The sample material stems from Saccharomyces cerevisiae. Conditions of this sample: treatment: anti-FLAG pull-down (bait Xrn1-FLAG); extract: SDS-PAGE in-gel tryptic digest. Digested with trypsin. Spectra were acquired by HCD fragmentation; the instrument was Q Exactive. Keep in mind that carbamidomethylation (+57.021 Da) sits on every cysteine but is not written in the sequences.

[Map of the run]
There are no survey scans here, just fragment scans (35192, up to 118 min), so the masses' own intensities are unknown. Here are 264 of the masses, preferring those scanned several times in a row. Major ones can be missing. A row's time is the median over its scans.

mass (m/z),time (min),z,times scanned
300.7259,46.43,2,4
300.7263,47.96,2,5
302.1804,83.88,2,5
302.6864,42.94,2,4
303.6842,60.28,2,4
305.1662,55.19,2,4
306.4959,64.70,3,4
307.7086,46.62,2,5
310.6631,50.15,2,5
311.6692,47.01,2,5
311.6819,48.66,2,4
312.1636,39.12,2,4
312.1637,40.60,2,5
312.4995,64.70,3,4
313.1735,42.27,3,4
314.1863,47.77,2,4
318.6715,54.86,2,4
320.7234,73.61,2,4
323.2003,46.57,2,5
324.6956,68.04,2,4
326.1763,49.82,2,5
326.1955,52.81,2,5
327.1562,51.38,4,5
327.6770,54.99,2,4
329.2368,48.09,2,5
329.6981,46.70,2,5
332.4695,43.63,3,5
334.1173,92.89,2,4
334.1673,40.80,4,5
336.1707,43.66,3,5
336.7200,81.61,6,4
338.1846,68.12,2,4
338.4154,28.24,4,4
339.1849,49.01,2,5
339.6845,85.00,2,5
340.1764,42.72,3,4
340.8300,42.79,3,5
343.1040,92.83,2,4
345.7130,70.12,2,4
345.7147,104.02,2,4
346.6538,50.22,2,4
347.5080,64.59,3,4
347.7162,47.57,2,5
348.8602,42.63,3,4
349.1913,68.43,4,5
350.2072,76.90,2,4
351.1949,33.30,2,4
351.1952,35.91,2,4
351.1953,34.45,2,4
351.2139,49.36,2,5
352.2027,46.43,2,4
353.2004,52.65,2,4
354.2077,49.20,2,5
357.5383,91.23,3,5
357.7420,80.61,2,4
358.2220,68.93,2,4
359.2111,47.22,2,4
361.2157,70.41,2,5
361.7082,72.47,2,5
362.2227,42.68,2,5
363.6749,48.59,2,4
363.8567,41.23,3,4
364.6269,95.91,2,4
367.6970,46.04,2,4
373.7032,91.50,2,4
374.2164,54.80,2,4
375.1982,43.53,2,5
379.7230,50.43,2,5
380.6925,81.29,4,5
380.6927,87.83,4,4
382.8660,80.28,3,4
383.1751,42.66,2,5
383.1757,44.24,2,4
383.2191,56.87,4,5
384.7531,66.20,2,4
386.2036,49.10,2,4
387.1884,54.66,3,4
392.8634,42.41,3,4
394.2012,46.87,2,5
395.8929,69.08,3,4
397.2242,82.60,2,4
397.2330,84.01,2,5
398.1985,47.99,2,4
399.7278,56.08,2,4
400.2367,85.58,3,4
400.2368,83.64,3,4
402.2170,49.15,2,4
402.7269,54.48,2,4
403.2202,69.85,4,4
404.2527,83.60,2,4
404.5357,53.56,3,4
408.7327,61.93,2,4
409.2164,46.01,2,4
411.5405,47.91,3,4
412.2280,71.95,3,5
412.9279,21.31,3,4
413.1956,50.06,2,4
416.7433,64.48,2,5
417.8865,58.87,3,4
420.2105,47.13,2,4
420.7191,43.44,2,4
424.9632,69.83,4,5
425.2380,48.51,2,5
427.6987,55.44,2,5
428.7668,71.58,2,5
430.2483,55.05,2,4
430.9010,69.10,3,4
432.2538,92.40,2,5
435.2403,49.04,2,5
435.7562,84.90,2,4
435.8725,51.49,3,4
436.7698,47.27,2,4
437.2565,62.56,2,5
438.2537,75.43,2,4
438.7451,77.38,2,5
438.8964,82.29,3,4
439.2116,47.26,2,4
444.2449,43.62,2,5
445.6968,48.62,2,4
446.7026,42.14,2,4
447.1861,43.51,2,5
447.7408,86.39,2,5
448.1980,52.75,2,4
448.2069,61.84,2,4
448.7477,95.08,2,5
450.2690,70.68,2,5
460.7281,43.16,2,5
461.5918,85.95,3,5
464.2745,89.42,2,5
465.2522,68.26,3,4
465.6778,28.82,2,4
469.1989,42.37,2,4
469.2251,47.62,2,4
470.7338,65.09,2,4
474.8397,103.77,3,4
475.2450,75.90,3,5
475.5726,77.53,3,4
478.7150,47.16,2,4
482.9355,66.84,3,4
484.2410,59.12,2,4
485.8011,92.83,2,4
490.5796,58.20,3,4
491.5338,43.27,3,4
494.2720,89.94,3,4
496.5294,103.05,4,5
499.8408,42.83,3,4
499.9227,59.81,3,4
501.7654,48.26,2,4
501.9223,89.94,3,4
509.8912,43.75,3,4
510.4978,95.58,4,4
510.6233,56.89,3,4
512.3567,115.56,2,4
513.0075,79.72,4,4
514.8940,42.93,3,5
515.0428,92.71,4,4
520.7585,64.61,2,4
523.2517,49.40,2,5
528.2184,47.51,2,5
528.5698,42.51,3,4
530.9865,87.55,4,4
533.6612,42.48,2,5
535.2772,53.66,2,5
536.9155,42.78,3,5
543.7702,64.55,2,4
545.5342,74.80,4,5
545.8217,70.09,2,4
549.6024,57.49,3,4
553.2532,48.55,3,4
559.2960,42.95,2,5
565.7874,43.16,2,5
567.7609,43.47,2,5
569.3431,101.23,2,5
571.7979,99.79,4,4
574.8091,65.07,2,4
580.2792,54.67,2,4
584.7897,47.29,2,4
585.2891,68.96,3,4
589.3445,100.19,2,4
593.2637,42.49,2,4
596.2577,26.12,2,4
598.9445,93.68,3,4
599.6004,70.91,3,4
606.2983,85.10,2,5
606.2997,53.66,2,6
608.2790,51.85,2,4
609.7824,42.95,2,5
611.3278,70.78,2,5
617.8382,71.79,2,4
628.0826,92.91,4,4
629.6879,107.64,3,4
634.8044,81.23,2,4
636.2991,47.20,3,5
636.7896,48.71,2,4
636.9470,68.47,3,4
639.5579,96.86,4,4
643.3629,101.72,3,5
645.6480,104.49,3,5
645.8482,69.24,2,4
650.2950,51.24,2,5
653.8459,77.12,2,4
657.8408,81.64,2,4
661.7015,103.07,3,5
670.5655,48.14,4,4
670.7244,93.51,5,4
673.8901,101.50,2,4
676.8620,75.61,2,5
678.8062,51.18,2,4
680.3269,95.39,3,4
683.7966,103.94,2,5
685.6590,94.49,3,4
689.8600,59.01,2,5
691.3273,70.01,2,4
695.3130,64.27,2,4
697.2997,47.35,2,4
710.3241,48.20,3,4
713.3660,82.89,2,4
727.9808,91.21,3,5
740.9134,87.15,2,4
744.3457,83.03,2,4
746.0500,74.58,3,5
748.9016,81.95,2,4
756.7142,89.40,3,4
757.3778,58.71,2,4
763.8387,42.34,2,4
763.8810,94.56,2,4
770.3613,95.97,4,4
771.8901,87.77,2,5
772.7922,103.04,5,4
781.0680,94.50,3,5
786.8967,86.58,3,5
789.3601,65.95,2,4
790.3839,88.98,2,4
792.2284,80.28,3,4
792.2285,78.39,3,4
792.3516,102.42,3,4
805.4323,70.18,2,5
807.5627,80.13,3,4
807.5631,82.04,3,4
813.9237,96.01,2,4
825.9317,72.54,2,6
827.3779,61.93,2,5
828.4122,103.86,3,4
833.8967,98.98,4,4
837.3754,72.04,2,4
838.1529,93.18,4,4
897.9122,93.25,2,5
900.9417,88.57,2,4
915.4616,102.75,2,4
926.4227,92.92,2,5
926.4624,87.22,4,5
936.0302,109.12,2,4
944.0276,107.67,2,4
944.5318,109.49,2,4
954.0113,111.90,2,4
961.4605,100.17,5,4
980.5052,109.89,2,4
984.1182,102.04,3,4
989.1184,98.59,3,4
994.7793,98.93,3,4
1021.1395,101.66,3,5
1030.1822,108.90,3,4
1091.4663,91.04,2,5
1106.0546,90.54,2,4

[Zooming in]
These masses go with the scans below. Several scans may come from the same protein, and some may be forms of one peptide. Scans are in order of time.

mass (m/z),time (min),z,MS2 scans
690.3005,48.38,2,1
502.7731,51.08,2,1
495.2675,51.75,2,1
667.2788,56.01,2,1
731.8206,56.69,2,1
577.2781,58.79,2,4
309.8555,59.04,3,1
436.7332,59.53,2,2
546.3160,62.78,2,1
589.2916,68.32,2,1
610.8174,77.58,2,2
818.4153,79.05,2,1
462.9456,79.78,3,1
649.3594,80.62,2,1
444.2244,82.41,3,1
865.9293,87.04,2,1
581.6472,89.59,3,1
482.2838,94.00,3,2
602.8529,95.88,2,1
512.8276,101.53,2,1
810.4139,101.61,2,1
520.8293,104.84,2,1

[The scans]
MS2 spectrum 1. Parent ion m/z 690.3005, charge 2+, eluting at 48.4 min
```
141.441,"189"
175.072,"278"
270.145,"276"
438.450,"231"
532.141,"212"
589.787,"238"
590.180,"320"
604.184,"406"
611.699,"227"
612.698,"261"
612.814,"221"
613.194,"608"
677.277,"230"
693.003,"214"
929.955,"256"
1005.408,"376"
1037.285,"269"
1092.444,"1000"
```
Best hit: SSISDNENEAGEK
Confidence: 90%
Also possible: nothing close
Labelled peaks: y9 1005.408, y10 +S 1092.444, b2 +SS 175.072, b3-H2O 270.145

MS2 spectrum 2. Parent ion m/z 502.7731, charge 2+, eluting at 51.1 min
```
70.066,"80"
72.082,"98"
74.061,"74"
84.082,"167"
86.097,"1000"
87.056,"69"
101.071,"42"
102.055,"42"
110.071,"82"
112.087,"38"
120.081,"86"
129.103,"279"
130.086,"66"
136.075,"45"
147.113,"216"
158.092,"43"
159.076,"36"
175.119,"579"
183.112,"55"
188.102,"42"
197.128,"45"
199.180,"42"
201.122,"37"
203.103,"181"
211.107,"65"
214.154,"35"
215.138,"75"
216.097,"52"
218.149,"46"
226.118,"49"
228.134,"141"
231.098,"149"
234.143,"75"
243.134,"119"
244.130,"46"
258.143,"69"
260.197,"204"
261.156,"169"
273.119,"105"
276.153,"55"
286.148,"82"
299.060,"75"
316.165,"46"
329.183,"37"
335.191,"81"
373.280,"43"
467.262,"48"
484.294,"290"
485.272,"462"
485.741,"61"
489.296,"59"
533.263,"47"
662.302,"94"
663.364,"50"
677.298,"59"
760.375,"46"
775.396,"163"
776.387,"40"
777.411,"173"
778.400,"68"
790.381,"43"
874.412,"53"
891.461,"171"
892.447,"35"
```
Best hit: INNTNLTSK
Confidence: 99%
Also possible: nothing close
Labelled peaks: y1 +K 147.113, y2 +S 234.143, y3 +T 335.191, y6 +TNL 663.364, y7 +N 777.411, y8 +N 891.461, b2 +IN 228.134, y1-H2O 129.103, y1-NH3 130.086, y7-NH3 760.375, y8-NH3 874.412, b2-NH3 211.107, internal TNL 329.183, immonium T 74.061, immonium K-NH3 84.082, immonium L/I 86.097, immonium N 87.056

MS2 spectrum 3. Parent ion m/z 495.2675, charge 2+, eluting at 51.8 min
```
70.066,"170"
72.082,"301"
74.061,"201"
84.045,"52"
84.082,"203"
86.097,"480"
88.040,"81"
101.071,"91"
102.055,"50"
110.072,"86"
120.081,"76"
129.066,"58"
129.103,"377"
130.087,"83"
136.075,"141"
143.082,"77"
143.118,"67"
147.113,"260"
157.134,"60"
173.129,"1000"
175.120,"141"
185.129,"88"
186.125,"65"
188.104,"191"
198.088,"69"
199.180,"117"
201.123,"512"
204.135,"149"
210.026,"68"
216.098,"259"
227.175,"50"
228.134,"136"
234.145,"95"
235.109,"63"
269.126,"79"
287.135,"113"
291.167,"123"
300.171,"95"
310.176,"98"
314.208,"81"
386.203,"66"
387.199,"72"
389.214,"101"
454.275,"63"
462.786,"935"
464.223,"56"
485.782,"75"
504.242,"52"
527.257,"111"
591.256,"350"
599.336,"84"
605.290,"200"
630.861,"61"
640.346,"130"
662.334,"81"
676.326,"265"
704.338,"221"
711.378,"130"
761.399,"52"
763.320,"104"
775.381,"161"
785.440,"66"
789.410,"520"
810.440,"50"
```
Best hit: TVLATDGNAK
Confidence: 99%
Also possible: nothing close
Labelled peaks: y1 +K 147.113, y4 +GNA 389.214, y5 +D 504.242, y6 +T 605.290, y7 +A 676.326, y8 +L 789.410, b2 +TV 201.123, b3 +L 314.208, y1-H2O 129.103, y1-NH3 130.087, y8-H2O++ 386.203, a1 74.061, a2 173.129, immonium V 72.082, immonium K-NH3 84.082, immonium L/I 86.097, immonium D 88.040
Probable second peptide in the scan: NTAIGM(+15.99)PDR, charge 2, m/z 495.74; its peaks: y1 175.120, b2 216.098, b3 287.135, y3 387.199, y5 591.256, y6 704.338, y7 775.381

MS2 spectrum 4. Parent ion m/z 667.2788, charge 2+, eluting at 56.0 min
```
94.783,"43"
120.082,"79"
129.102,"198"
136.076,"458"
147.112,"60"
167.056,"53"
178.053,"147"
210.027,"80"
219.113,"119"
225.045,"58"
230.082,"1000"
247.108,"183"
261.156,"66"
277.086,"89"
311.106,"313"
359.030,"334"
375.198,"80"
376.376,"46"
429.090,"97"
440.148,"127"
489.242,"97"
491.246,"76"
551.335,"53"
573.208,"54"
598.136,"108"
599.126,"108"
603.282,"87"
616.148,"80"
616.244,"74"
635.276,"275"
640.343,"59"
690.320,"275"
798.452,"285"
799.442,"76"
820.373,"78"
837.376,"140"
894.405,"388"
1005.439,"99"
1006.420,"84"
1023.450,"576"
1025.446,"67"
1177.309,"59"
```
Best hit: YM(+15.99)EGFSNNNNK
Confidence: 99%
Also possible: nothing close
Labelled peaks: y1 +K 147.112, y2 +N 261.156, y3 +N 375.198, y4 +N 489.242, y5 +N 603.282, y6 +S 690.320, y7 +F 837.376, y8 +G 894.405, y9 +E 1023.450, b2 +YM(+15.99) 311.106, b3 +E 440.148, y1-H2O 129.102, y9-H2O 1005.439, y9-NH3 1006.420, b2-CH4SO 247.108, p-CH4SO++ 635.276, internal M(+15.99)E 277.086, immonium F 120.082, immonium Y 136.076

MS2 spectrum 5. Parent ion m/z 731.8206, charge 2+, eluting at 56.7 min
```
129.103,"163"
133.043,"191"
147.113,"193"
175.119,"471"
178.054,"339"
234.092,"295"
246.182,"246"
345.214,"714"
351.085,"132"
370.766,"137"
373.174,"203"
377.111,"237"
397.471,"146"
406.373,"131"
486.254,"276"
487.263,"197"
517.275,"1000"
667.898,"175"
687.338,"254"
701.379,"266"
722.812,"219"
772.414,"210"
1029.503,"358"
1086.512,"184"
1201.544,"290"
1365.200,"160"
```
Best hit: CTDGPCAVEQPTK
Confidence: 99%
Also possible: nothing close
Labelled peaks: y1 +K 147.113, y3 +PT 345.214, y6 +VEQ 701.379, y7 +A 772.414, y9 +PC 1029.503, y10 +G 1086.512, y11 +D 1201.544, b3 +CTD 377.111, y1-H2O 129.103, a1 133.043, a2 234.092, p-H2O++ 722.812

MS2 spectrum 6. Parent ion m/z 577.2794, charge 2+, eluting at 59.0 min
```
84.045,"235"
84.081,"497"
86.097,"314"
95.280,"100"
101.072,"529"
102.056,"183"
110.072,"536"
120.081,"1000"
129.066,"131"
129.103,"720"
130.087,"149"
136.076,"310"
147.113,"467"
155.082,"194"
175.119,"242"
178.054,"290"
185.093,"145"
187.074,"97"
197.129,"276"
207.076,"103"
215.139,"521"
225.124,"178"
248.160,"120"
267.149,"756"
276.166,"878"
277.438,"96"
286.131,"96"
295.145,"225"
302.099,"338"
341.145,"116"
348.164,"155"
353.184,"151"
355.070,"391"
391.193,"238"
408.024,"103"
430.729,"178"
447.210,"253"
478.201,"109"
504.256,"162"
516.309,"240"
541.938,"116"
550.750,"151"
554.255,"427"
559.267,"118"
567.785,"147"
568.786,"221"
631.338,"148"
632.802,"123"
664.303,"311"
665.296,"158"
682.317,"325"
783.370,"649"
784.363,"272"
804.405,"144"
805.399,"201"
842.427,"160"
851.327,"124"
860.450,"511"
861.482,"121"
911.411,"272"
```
Best hit: ELQTQYDTR
Confidence: 99%
Also possible: nothing close
Labelled peaks: y1 +R 175.119, y2 +T 276.166, y3 +D 391.193, y4 +Y 554.255, y5 +Q 682.317, y6 +T 783.370, y7 +Q 911.411, y5-H2O 664.303, y5-NH3 665.296, y7-H2O++ 447.210, b2-H2O 225.124, b3-H2O 353.184, a1 102.056, a2 215.139, immonium E-H2O 84.045, immonium L/I 86.097, immonium Q 101.072, immonium Y 136.076

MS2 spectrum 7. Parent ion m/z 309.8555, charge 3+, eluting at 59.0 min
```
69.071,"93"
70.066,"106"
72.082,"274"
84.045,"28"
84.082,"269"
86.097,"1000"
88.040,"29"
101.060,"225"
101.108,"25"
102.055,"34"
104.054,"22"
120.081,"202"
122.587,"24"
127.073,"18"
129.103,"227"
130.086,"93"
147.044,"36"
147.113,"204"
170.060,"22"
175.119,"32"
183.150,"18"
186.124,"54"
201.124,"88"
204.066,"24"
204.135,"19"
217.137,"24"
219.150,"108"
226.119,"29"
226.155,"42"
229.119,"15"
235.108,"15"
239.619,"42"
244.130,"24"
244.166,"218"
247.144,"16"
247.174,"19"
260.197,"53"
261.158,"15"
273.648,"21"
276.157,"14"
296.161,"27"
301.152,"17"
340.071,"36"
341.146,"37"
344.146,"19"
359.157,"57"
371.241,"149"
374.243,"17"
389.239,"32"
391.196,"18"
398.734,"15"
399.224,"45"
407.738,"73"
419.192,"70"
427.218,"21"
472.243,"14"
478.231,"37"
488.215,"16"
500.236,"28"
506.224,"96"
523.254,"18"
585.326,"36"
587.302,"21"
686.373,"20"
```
Best hit: IKVDEVPK
Confidence: 99%
Also possible: nothing close
Labelled peaks: y1 +K 147.113, y2 +P 244.166, y2++ 122.587, y5 +DEV 587.302, y6 +V 686.373, y7++ +K 407.738, b5 585.326, y1-H2O 129.103, y1-NH3 130.086, y2-H2O 226.155, y7-H2O++ 398.734, y7-NH3++ 399.224, internal EV-CO 201.124, internal EV 229.119, internal VDE 344.146, internal KVDE 472.243, immonium P 70.066, immonium V 72.082, immonium E-H2O 84.045, immonium K-NH3 84.082, immonium L/I 86.097, immonium D 88.040, immonium K 101.108, immonium E 102.055

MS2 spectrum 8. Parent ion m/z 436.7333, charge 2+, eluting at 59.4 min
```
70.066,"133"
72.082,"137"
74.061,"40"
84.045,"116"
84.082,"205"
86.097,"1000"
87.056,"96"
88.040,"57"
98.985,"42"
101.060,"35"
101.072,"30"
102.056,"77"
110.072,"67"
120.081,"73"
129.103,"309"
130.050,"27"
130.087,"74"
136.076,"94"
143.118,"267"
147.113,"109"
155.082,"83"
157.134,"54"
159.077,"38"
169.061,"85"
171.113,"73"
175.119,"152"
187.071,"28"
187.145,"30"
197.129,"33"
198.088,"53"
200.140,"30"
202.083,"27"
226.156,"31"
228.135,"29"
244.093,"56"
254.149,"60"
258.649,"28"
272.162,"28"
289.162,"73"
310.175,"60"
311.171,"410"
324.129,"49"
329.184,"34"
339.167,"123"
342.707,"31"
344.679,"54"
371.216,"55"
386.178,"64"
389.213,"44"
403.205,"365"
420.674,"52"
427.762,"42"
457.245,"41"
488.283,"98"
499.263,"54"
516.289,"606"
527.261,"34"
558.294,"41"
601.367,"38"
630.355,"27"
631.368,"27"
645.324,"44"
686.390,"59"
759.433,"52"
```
Best hit: EGGILNNR
Confidence: 99%
Also possible: nothing close
Labelled peaks: y1 +R 175.119, y2 +N 289.162, y3 +N 403.205, y4 +L 516.289, y4++ 258.649, y6 +GI 686.390, b2 +EG 187.071, b3 +G 244.093, y3-NH3 386.178, y4-NH3 499.263, b2-H2O 169.061, b4-H2O 339.167, a1 102.056, a2 159.077, internal GI-CO 143.118, internal GI 171.113, internal LN-CO 200.140, internal LN 228.135, immonium E-H2O 84.045, immonium L/I 86.097, immonium N 87.056

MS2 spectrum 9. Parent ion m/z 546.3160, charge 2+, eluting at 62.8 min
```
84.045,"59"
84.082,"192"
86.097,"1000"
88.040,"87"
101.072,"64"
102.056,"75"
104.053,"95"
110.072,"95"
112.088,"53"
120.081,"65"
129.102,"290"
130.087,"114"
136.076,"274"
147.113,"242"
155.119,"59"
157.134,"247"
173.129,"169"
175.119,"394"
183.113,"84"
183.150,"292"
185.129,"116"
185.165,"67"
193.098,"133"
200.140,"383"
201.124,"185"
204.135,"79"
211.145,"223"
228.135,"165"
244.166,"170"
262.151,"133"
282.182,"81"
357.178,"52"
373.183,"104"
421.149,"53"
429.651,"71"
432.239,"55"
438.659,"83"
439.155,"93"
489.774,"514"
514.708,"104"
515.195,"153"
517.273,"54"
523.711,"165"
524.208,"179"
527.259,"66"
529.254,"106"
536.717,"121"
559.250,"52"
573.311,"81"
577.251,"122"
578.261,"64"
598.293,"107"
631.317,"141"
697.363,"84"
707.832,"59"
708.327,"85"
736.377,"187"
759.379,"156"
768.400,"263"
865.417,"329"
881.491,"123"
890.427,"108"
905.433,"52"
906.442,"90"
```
Best hit: LPIAVAHGEGK
Confidence: 99%
Also possible: nothing close
Labelled peaks: y1 +K 147.113, y2 +G 204.135, y5 +HGE 527.259, y6 +A 598.293, y7 +V 697.363, y8 +A 768.400, y9 +I 881.491, y10++ +P 489.774, b2 +LP 211.145, y1-H2O 129.102, y1-NH3 130.087, y9-H2O++ 432.239, a2 183.150, internal PIA 282.182, immonium E-H2O 84.045, immonium K-NH3 84.082, immonium L/I 86.097, immonium E 102.056, immonium H 110.072

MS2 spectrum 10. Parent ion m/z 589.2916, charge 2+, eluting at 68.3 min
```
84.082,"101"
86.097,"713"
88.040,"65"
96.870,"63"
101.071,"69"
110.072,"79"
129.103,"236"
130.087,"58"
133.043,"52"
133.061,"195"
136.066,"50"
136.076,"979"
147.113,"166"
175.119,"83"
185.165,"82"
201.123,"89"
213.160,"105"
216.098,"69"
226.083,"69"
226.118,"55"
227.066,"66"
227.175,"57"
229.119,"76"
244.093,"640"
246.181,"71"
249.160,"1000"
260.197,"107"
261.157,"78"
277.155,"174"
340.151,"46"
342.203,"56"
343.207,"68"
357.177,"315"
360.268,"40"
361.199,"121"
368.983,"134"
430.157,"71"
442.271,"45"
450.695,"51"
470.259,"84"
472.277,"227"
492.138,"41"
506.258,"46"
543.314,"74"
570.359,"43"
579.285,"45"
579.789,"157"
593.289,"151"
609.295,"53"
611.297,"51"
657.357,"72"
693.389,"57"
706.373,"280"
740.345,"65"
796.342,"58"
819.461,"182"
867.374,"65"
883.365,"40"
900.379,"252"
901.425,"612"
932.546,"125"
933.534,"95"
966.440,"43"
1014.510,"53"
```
Best hit: YIDENAPDLK
Confidence: 99%
Also possible: nothing close
Labelled peaks: y1 +K 147.113, y2 +L 260.197, y4 +PD 472.277, y5 +A 543.314, y6 +N 657.357, y8 +DE 901.425, y9 +I 1014.510, b2 +YI 277.155, y1-H2O 129.103, y1-NH3 130.087, b8-H2O 900.379, a2 249.160, internal ID-CO 201.123, internal ID 229.119, internal DENA 430.157, immonium K-NH3 84.082, immonium L/I 86.097, immonium D 88.040, immonium Y 136.076
Probable second peptide in the scan: DQLIISSSANK, charge 2, m/z 588.32; its peaks: b2 244.093, y2 261.157, b3 357.177, b4 470.259, y5 506.258, y6 593.289, y7 706.373, y8 819.461, y9 932.546

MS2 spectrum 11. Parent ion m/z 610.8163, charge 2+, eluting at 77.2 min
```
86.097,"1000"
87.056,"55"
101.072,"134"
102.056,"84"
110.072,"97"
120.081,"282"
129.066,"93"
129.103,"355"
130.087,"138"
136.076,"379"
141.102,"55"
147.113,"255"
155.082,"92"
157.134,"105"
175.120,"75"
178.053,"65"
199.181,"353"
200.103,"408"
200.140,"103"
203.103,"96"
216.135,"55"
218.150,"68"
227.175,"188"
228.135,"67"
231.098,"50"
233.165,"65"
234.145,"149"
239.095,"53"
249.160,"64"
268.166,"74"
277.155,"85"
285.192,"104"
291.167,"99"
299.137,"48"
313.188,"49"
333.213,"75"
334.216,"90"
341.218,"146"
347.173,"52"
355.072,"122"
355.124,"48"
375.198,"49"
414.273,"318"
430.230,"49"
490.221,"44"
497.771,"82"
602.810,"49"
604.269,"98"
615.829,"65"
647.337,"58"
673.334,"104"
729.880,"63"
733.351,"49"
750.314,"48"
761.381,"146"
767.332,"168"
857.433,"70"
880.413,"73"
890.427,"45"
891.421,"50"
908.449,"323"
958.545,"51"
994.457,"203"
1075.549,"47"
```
Best hit: LLNLYNDNNK
Confidence: 99%
Also possible: nothing close
Labelled peaks: y1 +K 147.113, y3 +NN 375.198, y4 +D 490.221, y5 +N 604.269, y6 +Y 767.332, y7 +L 880.413, y8 +N 994.457, b2 +LL 227.175, b3 +N 341.218, y1-H2O 129.103, y1-NH3 130.087, a2 199.181, immonium L/I 86.097, immonium N 87.056, immonium Y 136.076

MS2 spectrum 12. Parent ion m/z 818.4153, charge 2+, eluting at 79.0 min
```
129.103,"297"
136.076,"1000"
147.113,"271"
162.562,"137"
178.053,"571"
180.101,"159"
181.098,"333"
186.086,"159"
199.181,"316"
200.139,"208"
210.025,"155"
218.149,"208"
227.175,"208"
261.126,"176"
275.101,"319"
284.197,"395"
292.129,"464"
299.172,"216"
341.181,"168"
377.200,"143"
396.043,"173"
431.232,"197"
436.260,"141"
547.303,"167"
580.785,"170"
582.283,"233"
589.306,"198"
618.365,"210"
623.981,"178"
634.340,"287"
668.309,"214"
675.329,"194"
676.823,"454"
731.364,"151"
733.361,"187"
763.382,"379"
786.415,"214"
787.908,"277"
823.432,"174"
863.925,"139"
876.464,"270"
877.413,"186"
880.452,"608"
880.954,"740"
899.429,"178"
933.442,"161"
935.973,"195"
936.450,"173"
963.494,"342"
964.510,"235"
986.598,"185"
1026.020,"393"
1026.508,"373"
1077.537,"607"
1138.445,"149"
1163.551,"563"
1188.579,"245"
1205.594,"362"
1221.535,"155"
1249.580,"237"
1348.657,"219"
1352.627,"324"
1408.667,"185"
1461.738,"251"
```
Best hit: GLIM(+15.99)QNSLESSEIAK
Confidence: 99%
Also possible: nothing close
Labelled peaks: y1 +K 147.113, y2 +A 218.149, y5 +SEI 547.303, y6 +S 634.340, y7 +E 763.382, y8 +L 876.464, y9 +S 963.494, y10 +N 1077.537, y11 +Q 1205.594, y12 +M(+15.99) 1352.627, y12++ 676.823, y13++ +I 733.361, b3 +GLI 284.197, b4 +M(+15.99) 431.232, y1-H2O 129.103, y2-H2O 200.139, y11-NH3 1188.579, y12-NH3++ 668.309, p-CH4SO++ 786.415

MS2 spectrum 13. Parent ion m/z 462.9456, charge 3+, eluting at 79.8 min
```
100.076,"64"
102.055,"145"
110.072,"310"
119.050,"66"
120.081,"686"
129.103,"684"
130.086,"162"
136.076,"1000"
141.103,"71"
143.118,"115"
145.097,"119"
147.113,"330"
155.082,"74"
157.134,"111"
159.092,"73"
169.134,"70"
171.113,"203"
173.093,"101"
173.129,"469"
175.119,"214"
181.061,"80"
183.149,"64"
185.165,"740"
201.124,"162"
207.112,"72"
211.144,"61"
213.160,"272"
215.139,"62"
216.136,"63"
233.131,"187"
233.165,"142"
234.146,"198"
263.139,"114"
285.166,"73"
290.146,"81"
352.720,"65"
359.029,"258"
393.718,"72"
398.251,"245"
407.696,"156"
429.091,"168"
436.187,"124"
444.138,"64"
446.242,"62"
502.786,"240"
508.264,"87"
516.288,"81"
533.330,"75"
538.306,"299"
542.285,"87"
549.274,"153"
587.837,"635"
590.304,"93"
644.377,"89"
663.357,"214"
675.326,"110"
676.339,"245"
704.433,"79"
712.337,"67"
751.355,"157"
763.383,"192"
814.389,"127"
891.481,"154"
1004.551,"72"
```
Best hit: VIVALKDDVSLSK
Confidence: 99%
Also possible: nothing close
Labelled peaks: y1 +K 147.113, y2 +S 234.146, y5 +VSL 533.330, y7 +DD 763.383, y8 +K 891.481, y8++ 446.242, y9++ +L 502.786, y10++ +A 538.306, y11++ +V 587.837, y12++ +I 644.377, b2 +VI 213.160, y1-H2O 129.103, y1-NH3 130.086, y2-H2O 216.136, a2 185.165

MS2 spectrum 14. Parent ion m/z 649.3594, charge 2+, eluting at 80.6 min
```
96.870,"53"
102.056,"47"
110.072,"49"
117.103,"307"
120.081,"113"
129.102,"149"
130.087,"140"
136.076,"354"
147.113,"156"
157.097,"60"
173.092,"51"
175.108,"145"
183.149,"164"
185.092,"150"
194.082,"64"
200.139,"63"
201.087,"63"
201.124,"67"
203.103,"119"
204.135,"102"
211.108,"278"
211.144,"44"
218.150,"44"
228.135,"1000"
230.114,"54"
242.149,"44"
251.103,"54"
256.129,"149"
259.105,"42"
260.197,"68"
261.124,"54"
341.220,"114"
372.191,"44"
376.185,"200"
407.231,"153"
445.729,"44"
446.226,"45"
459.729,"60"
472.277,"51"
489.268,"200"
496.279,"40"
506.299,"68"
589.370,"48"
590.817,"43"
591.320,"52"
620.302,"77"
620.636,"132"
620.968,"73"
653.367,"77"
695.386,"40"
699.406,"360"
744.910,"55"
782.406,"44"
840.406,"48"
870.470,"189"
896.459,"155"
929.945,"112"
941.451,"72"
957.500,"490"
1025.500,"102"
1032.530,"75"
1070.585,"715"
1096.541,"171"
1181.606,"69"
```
Best hit: VQLSGNPILGDGK
Confidence: 99%
Also possible: nothing close
Labelled peaks: y1 +K 147.113, y2 +G 204.135, y4 +GD 376.185, y5 +L 489.268, y7 +PI 699.406, y8++ +N 407.231, y9 +G 870.470, y10 +S 957.500, y11 +L 1070.585, b2 +VQ 228.135, b3 +L 341.220, y1-H2O 129.102, y1-NH3 130.087, y12-H2O++ 590.817, b2-NH3 211.108, a2 200.139, internal PI-CO 183.149, internal LS 201.124, internal PI 211.144, internal QL 242.149, internal SGN 259.105, internal LSGN 372.191, internal PILGD 496.279, y12-H2O++ isotope 591.320
Probable second peptide in the scan: TTAENEFVM(+15.99)LK, charge 2, m/z 649.82; its peaks: b2 203.103, y2 260.197, y4 506.299, y5 653.367, y7 896.459, y8 1025.500, y9 1096.541

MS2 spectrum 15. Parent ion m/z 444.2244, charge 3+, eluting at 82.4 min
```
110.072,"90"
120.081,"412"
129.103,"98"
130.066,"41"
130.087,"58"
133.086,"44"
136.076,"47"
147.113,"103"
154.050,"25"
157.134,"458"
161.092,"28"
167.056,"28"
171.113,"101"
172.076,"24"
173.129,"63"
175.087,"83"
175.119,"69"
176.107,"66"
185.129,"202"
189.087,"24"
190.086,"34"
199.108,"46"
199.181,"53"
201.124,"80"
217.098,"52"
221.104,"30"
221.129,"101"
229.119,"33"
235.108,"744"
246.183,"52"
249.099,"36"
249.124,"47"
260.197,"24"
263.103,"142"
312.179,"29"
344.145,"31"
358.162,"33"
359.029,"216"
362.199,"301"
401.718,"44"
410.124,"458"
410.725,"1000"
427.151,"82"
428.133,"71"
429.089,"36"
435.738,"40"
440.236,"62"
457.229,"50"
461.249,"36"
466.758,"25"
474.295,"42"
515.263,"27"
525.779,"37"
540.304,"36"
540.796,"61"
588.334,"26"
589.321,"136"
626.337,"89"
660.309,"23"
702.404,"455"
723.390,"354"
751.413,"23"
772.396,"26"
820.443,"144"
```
Best hit: DFFTPPSVQHR
Confidence: 99%
Also possible: nothing close
Labelled peaks: y1 +R 175.119, y2 +H 312.179, y3 +Q 440.236, y5 +SV 626.337, y6 +P 723.390, y6++ 362.199, y7 +P 820.443, y7++ 410.725, y8++ +T 461.249, b2 +DF 263.103, y7-H2O++ 401.718, y9-H2O++ 525.779, a2 235.108, internal TP-CO 171.113, internal TP 199.108, internal FT-CO 221.129, internal FT 249.124, immonium H 110.072, immonium F 120.081

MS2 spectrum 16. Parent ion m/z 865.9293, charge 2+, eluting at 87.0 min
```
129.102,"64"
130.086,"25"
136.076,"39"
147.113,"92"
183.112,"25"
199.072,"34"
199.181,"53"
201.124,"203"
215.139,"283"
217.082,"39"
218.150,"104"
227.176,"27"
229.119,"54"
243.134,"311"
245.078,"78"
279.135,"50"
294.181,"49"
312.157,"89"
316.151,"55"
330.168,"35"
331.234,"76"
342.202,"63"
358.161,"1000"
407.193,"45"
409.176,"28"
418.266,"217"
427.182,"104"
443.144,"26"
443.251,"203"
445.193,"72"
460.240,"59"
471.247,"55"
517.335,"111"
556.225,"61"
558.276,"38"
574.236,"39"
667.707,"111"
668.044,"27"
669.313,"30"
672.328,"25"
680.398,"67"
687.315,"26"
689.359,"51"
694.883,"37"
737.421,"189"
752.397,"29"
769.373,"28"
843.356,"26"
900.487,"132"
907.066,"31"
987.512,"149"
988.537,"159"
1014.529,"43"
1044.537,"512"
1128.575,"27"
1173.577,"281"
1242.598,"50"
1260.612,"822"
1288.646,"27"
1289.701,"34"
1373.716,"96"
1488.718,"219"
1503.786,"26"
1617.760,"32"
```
Best hit: IEDISEGSYGYVSLAK
Confidence: 99%
Also possible: nothing close
Labelled peaks: y1 +K 147.113, y2 +A 218.150, y3 +L 331.234, y4 +S 418.266, y5 +V 517.335, y6 +Y 680.398, y7 +G 737.421, y8 +Y 900.487, y9 +S 987.512, y10 +G 1044.537, y11 +E 1173.577, y12 +S 1260.612, y14 +DI 1488.718, y15 +E 1617.760, b2 +IE 243.134, b3 +D 358.161, b4 +I 471.247, b5 +S 558.276, b6 +E 687.315, y1-H2O 129.102, y1-NH3 130.086, y2-NH3 201.124, y12-H2O 1242.598, b6-H2O 669.313, a2 215.139, a3 330.168, a4 443.251, internal SE-H2O 199.072, internal SE 217.082, internal DI 229.119, internal ED 245.078, internal DIS 316.151, internal GYVS 407.193, internal EDIS 445.193, immonium Y 136.076

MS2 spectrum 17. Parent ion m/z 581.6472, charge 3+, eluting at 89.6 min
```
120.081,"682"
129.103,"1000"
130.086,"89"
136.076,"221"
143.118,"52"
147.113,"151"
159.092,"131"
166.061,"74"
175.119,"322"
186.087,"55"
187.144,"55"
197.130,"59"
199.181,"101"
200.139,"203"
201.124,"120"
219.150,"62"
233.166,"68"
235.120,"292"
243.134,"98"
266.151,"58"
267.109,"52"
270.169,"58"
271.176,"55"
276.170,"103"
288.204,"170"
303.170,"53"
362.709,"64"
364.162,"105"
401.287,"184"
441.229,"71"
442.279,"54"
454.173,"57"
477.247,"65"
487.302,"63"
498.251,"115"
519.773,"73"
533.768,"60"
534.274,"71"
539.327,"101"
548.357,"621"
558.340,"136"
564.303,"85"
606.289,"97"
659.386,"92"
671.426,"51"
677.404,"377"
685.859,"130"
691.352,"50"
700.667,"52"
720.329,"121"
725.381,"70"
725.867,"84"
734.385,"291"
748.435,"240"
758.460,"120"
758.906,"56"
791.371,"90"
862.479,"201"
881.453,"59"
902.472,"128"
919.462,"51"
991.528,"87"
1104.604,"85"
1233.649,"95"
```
Best hit: FKPHELENAEFLLR
Confidence: 99%
Also possible: nothing close
Labelled peaks: y1 +R 175.119, y2 +L 288.204, y3 +L 401.287, y4 +F 548.357, y5 +E 677.404, y6 +A 748.435, y7 +N 862.479, y8 +E 991.528, y9 +L 1104.604, y10 +E 1233.649, y11++ +H 685.859, y12++ +P 734.385, b2 +FK 276.170, b7 881.453, b7++ 441.229, b8++ +N 498.251, b9++ +A 533.768, y2-NH3 271.176, y5-H2O 659.386, y12-H2O++ 725.381, y12-NH3++ 725.867, internal NA 186.087, internal PH 235.120, internal EL 243.134, internal HE 267.109, internal PHE 364.162, internal PHEL 477.247, internal PHELE 606.289, internal PHELEN 720.329, immonium F 120.081, b9++ isotope 534.274

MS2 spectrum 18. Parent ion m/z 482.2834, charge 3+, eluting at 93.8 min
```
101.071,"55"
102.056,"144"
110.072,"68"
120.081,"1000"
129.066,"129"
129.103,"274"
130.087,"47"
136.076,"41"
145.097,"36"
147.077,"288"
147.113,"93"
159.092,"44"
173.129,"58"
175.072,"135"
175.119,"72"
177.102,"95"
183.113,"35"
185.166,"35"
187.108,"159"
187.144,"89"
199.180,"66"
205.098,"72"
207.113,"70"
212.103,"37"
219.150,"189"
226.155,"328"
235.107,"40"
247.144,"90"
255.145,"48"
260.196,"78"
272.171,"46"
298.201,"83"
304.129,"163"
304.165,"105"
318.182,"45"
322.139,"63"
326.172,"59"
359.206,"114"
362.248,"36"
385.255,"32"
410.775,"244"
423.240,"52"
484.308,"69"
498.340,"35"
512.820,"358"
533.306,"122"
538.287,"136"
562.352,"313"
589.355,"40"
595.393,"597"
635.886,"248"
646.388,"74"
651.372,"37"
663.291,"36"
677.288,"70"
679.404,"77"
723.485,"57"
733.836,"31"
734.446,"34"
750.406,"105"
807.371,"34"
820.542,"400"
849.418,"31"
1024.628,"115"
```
Best hit: SSFVGFPKPLLPR
Confidence: 99%
Also possible: nothing close
Labelled peaks: y1 +R 175.119, y2 +P 272.171, y3 +L 385.255, y4 +L 498.340, y5 +P 595.393, y5++ 298.201, y6 +K 723.485, y6++ 362.248, y7 +P 820.542, y7++ 410.775, y8++ +F 484.308, y9 +G 1024.628, y9++ 512.820, y10++ +V 562.352, y11++ +F 635.886, y12++ +S 679.404, b2 +SS 175.072, b3 +F 322.139, y2-NH3 255.145, b3-H2O 304.129, a2 147.077, internal GF-CO 177.102, internal GF 205.098, internal SF-CO 207.113, internal FV-CO 219.150, internal PK 226.155, internal SF 235.107, internal FV 247.144, internal FVG 304.165, immonium F 120.081

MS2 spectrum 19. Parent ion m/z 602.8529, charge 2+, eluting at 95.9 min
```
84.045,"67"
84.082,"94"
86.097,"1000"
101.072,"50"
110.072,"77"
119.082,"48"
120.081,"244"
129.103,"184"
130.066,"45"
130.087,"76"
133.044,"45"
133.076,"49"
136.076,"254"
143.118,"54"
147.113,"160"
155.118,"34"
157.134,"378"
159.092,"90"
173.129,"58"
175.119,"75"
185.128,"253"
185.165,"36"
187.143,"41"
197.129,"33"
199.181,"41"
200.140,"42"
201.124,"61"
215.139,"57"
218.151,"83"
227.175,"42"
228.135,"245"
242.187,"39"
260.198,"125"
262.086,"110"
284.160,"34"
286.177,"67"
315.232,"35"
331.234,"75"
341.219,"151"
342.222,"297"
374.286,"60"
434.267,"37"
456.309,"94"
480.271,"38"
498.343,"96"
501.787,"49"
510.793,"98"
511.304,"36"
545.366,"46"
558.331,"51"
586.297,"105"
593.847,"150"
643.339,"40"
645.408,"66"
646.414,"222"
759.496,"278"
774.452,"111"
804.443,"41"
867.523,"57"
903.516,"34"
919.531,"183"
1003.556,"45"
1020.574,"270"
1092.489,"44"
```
Best hit: ALTCLTTILAK
Confidence: 99%
Also possible: nothing close
Labelled peaks: y1 +K 147.113, y2 +A 218.151, y3 +L 331.234, y5 +TI 545.366, y6 +T 646.414, y7 +L 759.496, y8 +C 919.531, y9 +T 1020.574, y9++ 510.793, b2 +AL 185.128, b3 +T 286.177, y1-H2O 129.103, y1-NH3 130.087, y2-H2O 200.140, y2-NH3 201.124, y9-NH3 1003.556, y9-H2O++ 501.787, y10-H2O++ 558.331, a2 157.134, p-H2O++ 593.847, internal LT-CO 187.143, internal LT-H2O 197.129, internal IL-CO 199.181, internal LT 215.139, internal IL 227.175, internal TC 262.086, immonium K-NH3 84.082, immonium L/I 86.097, immonium C(cam) 133.044

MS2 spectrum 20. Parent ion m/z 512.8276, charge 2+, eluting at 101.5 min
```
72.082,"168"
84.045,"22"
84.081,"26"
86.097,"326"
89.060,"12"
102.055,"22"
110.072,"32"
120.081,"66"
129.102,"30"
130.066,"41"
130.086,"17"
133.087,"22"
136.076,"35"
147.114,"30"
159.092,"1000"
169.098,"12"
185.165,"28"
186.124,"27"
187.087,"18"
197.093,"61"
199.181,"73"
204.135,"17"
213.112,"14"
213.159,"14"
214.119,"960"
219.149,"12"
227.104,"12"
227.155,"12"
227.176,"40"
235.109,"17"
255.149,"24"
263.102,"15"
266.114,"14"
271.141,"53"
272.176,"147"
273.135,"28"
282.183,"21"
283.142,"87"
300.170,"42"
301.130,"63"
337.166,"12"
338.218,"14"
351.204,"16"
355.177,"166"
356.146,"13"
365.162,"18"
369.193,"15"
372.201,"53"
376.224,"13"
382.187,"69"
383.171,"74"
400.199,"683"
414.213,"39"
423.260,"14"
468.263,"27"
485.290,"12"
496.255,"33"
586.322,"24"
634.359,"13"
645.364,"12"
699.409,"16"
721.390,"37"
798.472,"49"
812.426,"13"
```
Best hit: ILVIYYLK
Confidence: 99%
Also possible: nothing close
Labelled peaks: y1 +K 147.114, y3 +YL 423.260, y4 +Y 586.322, y5 +I 699.409, y6 +V 798.472, b2 +IL 227.176, y1-H2O 129.102, y1-NH3 130.086, a2 199.181, immonium V 72.082, immonium K-NH3 84.081, immonium L/I 86.097, immonium Y 136.076

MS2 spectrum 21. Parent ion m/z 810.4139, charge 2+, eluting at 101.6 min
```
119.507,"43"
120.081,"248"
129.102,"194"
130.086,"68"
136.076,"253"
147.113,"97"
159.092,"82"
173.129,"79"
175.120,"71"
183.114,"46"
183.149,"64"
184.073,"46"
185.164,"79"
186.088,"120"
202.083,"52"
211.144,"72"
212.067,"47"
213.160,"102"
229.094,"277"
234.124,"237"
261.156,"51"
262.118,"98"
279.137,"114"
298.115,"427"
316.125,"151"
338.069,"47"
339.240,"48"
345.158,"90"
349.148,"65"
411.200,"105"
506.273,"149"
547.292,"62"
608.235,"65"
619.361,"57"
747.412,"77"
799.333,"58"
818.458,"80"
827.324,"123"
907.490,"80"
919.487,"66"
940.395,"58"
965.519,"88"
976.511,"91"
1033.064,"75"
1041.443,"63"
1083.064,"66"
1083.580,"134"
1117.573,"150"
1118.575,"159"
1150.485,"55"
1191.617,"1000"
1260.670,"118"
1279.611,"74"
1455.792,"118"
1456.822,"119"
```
Best hit: NNSLPEFAQLPSFR
Confidence: 99%
Also possible: nothing close
Labelled peaks: y1 +R 175.120, y4 +PSF 506.273, y5 +L 619.361, y6 +Q 747.412, y7 +A 818.458, y8 +F 965.519, y10 +PE 1191.617, b2 +NN 229.094, b3 +S 316.125, b2-NH3 212.067, b3-H2O 298.115, b4-H2O 411.200, internal LP-CO 183.149, internal NS-H2O 184.073, internal NS 202.083, internal LP 211.144, immonium F 120.081

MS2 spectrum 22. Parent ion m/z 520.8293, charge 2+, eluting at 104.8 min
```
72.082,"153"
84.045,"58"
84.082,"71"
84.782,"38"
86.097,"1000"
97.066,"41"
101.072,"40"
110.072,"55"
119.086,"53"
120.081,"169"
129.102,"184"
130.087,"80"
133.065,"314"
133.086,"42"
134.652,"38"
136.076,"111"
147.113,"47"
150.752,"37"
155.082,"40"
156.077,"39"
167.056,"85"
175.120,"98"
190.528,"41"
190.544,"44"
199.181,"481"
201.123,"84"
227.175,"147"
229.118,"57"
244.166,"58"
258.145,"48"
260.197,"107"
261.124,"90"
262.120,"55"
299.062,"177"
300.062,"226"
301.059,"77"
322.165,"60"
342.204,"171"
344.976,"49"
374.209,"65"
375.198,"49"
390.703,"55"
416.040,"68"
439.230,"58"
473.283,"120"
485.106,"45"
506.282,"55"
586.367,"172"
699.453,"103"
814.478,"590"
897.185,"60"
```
Best hit: LIDILNAIR
Confidence: 99%
Also possible: nothing close
Labelled peaks: y1 +R 175.120, y4 +NAI 473.283, y5 +L 586.367, y6 +I 699.453, y7 +D 814.478, b2 +LI 227.175, b3 +D 342.204, a2 199.181, internal ID-CO 201.123, internal ID 229.118, immonium L/I 86.097

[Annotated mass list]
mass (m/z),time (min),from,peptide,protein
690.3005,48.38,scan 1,SSISDNENEAGEK,FPS1
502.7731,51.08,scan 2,INNTNLTSK,POB3
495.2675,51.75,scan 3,TVLATDGNAK,PTC2
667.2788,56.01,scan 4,YM(+15.99)EGFSNNNNK,KSP1
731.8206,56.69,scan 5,CTDGPCAVEQPTK,PDR1
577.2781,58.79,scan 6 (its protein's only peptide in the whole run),ELQTQYDTR,VPS33 (rests on one peptide)
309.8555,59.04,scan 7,IKVDEVPK,SRP40
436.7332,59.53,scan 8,EGGILNNR,KSP1
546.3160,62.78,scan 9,LPIAVAHGEGK,ADE6
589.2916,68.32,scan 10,YIDENAPDLK,PDR1
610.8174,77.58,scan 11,LLNLYNDNNK,SWI1
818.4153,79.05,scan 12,GLIM(+15.99)QNSLESSEIAK,MET18
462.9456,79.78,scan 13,VIVALKDDVSLSK,VID27
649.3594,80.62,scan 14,VQLSGNPILGDGK,FKS1 (or a close relative)
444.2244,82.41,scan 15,DFFTPPSVQHR,KSP1
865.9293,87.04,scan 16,IEDISEGSYGYVSLAK,KSP1
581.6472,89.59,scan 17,FKPHELENAEFLLR,FKS1 (or a close relative)
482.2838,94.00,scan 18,SSFVGFPKPLLPR,KSP1
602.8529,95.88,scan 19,ALTCLTTILAK,MET18
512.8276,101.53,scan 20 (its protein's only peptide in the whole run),ILVIYYLK,VAM6 (rests on one peptide)
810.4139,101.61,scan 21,NNSLPEFAQLPSFR,PDR1
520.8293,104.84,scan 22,LIDILNAIR,RRM3

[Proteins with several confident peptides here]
- Scans 4, 8, 15, 16 and 18: 5 peptides of Serine/threonine-protein kinase KSP1 (KSP1, P38691). These scans cover residues 10-17, 21-36, 523-544 and 908-920 of its 1029 residues.
- Scans 5, 10 and 21: 3 peptides of Transcription factor PDR1 (PDR1, P12383). These scans cover residues 115-127, 841-850 and 946-959 of its 1068 residues.
- Scans 12 and 19: 2 peptides of DNA repair/transcription protein MET18/MMS19 (MET18, P40469). These scans cover residues 64-74 and 801-815 of its 1032 residues.
- Scans 14 and 17: 2 peptides of 1,3-beta-glucan synthase component FKS1 (FKS1, P38631). These scans cover residues 1010-1023 and 1070-1082 of its 1876 residues. Each could also come from a close relative.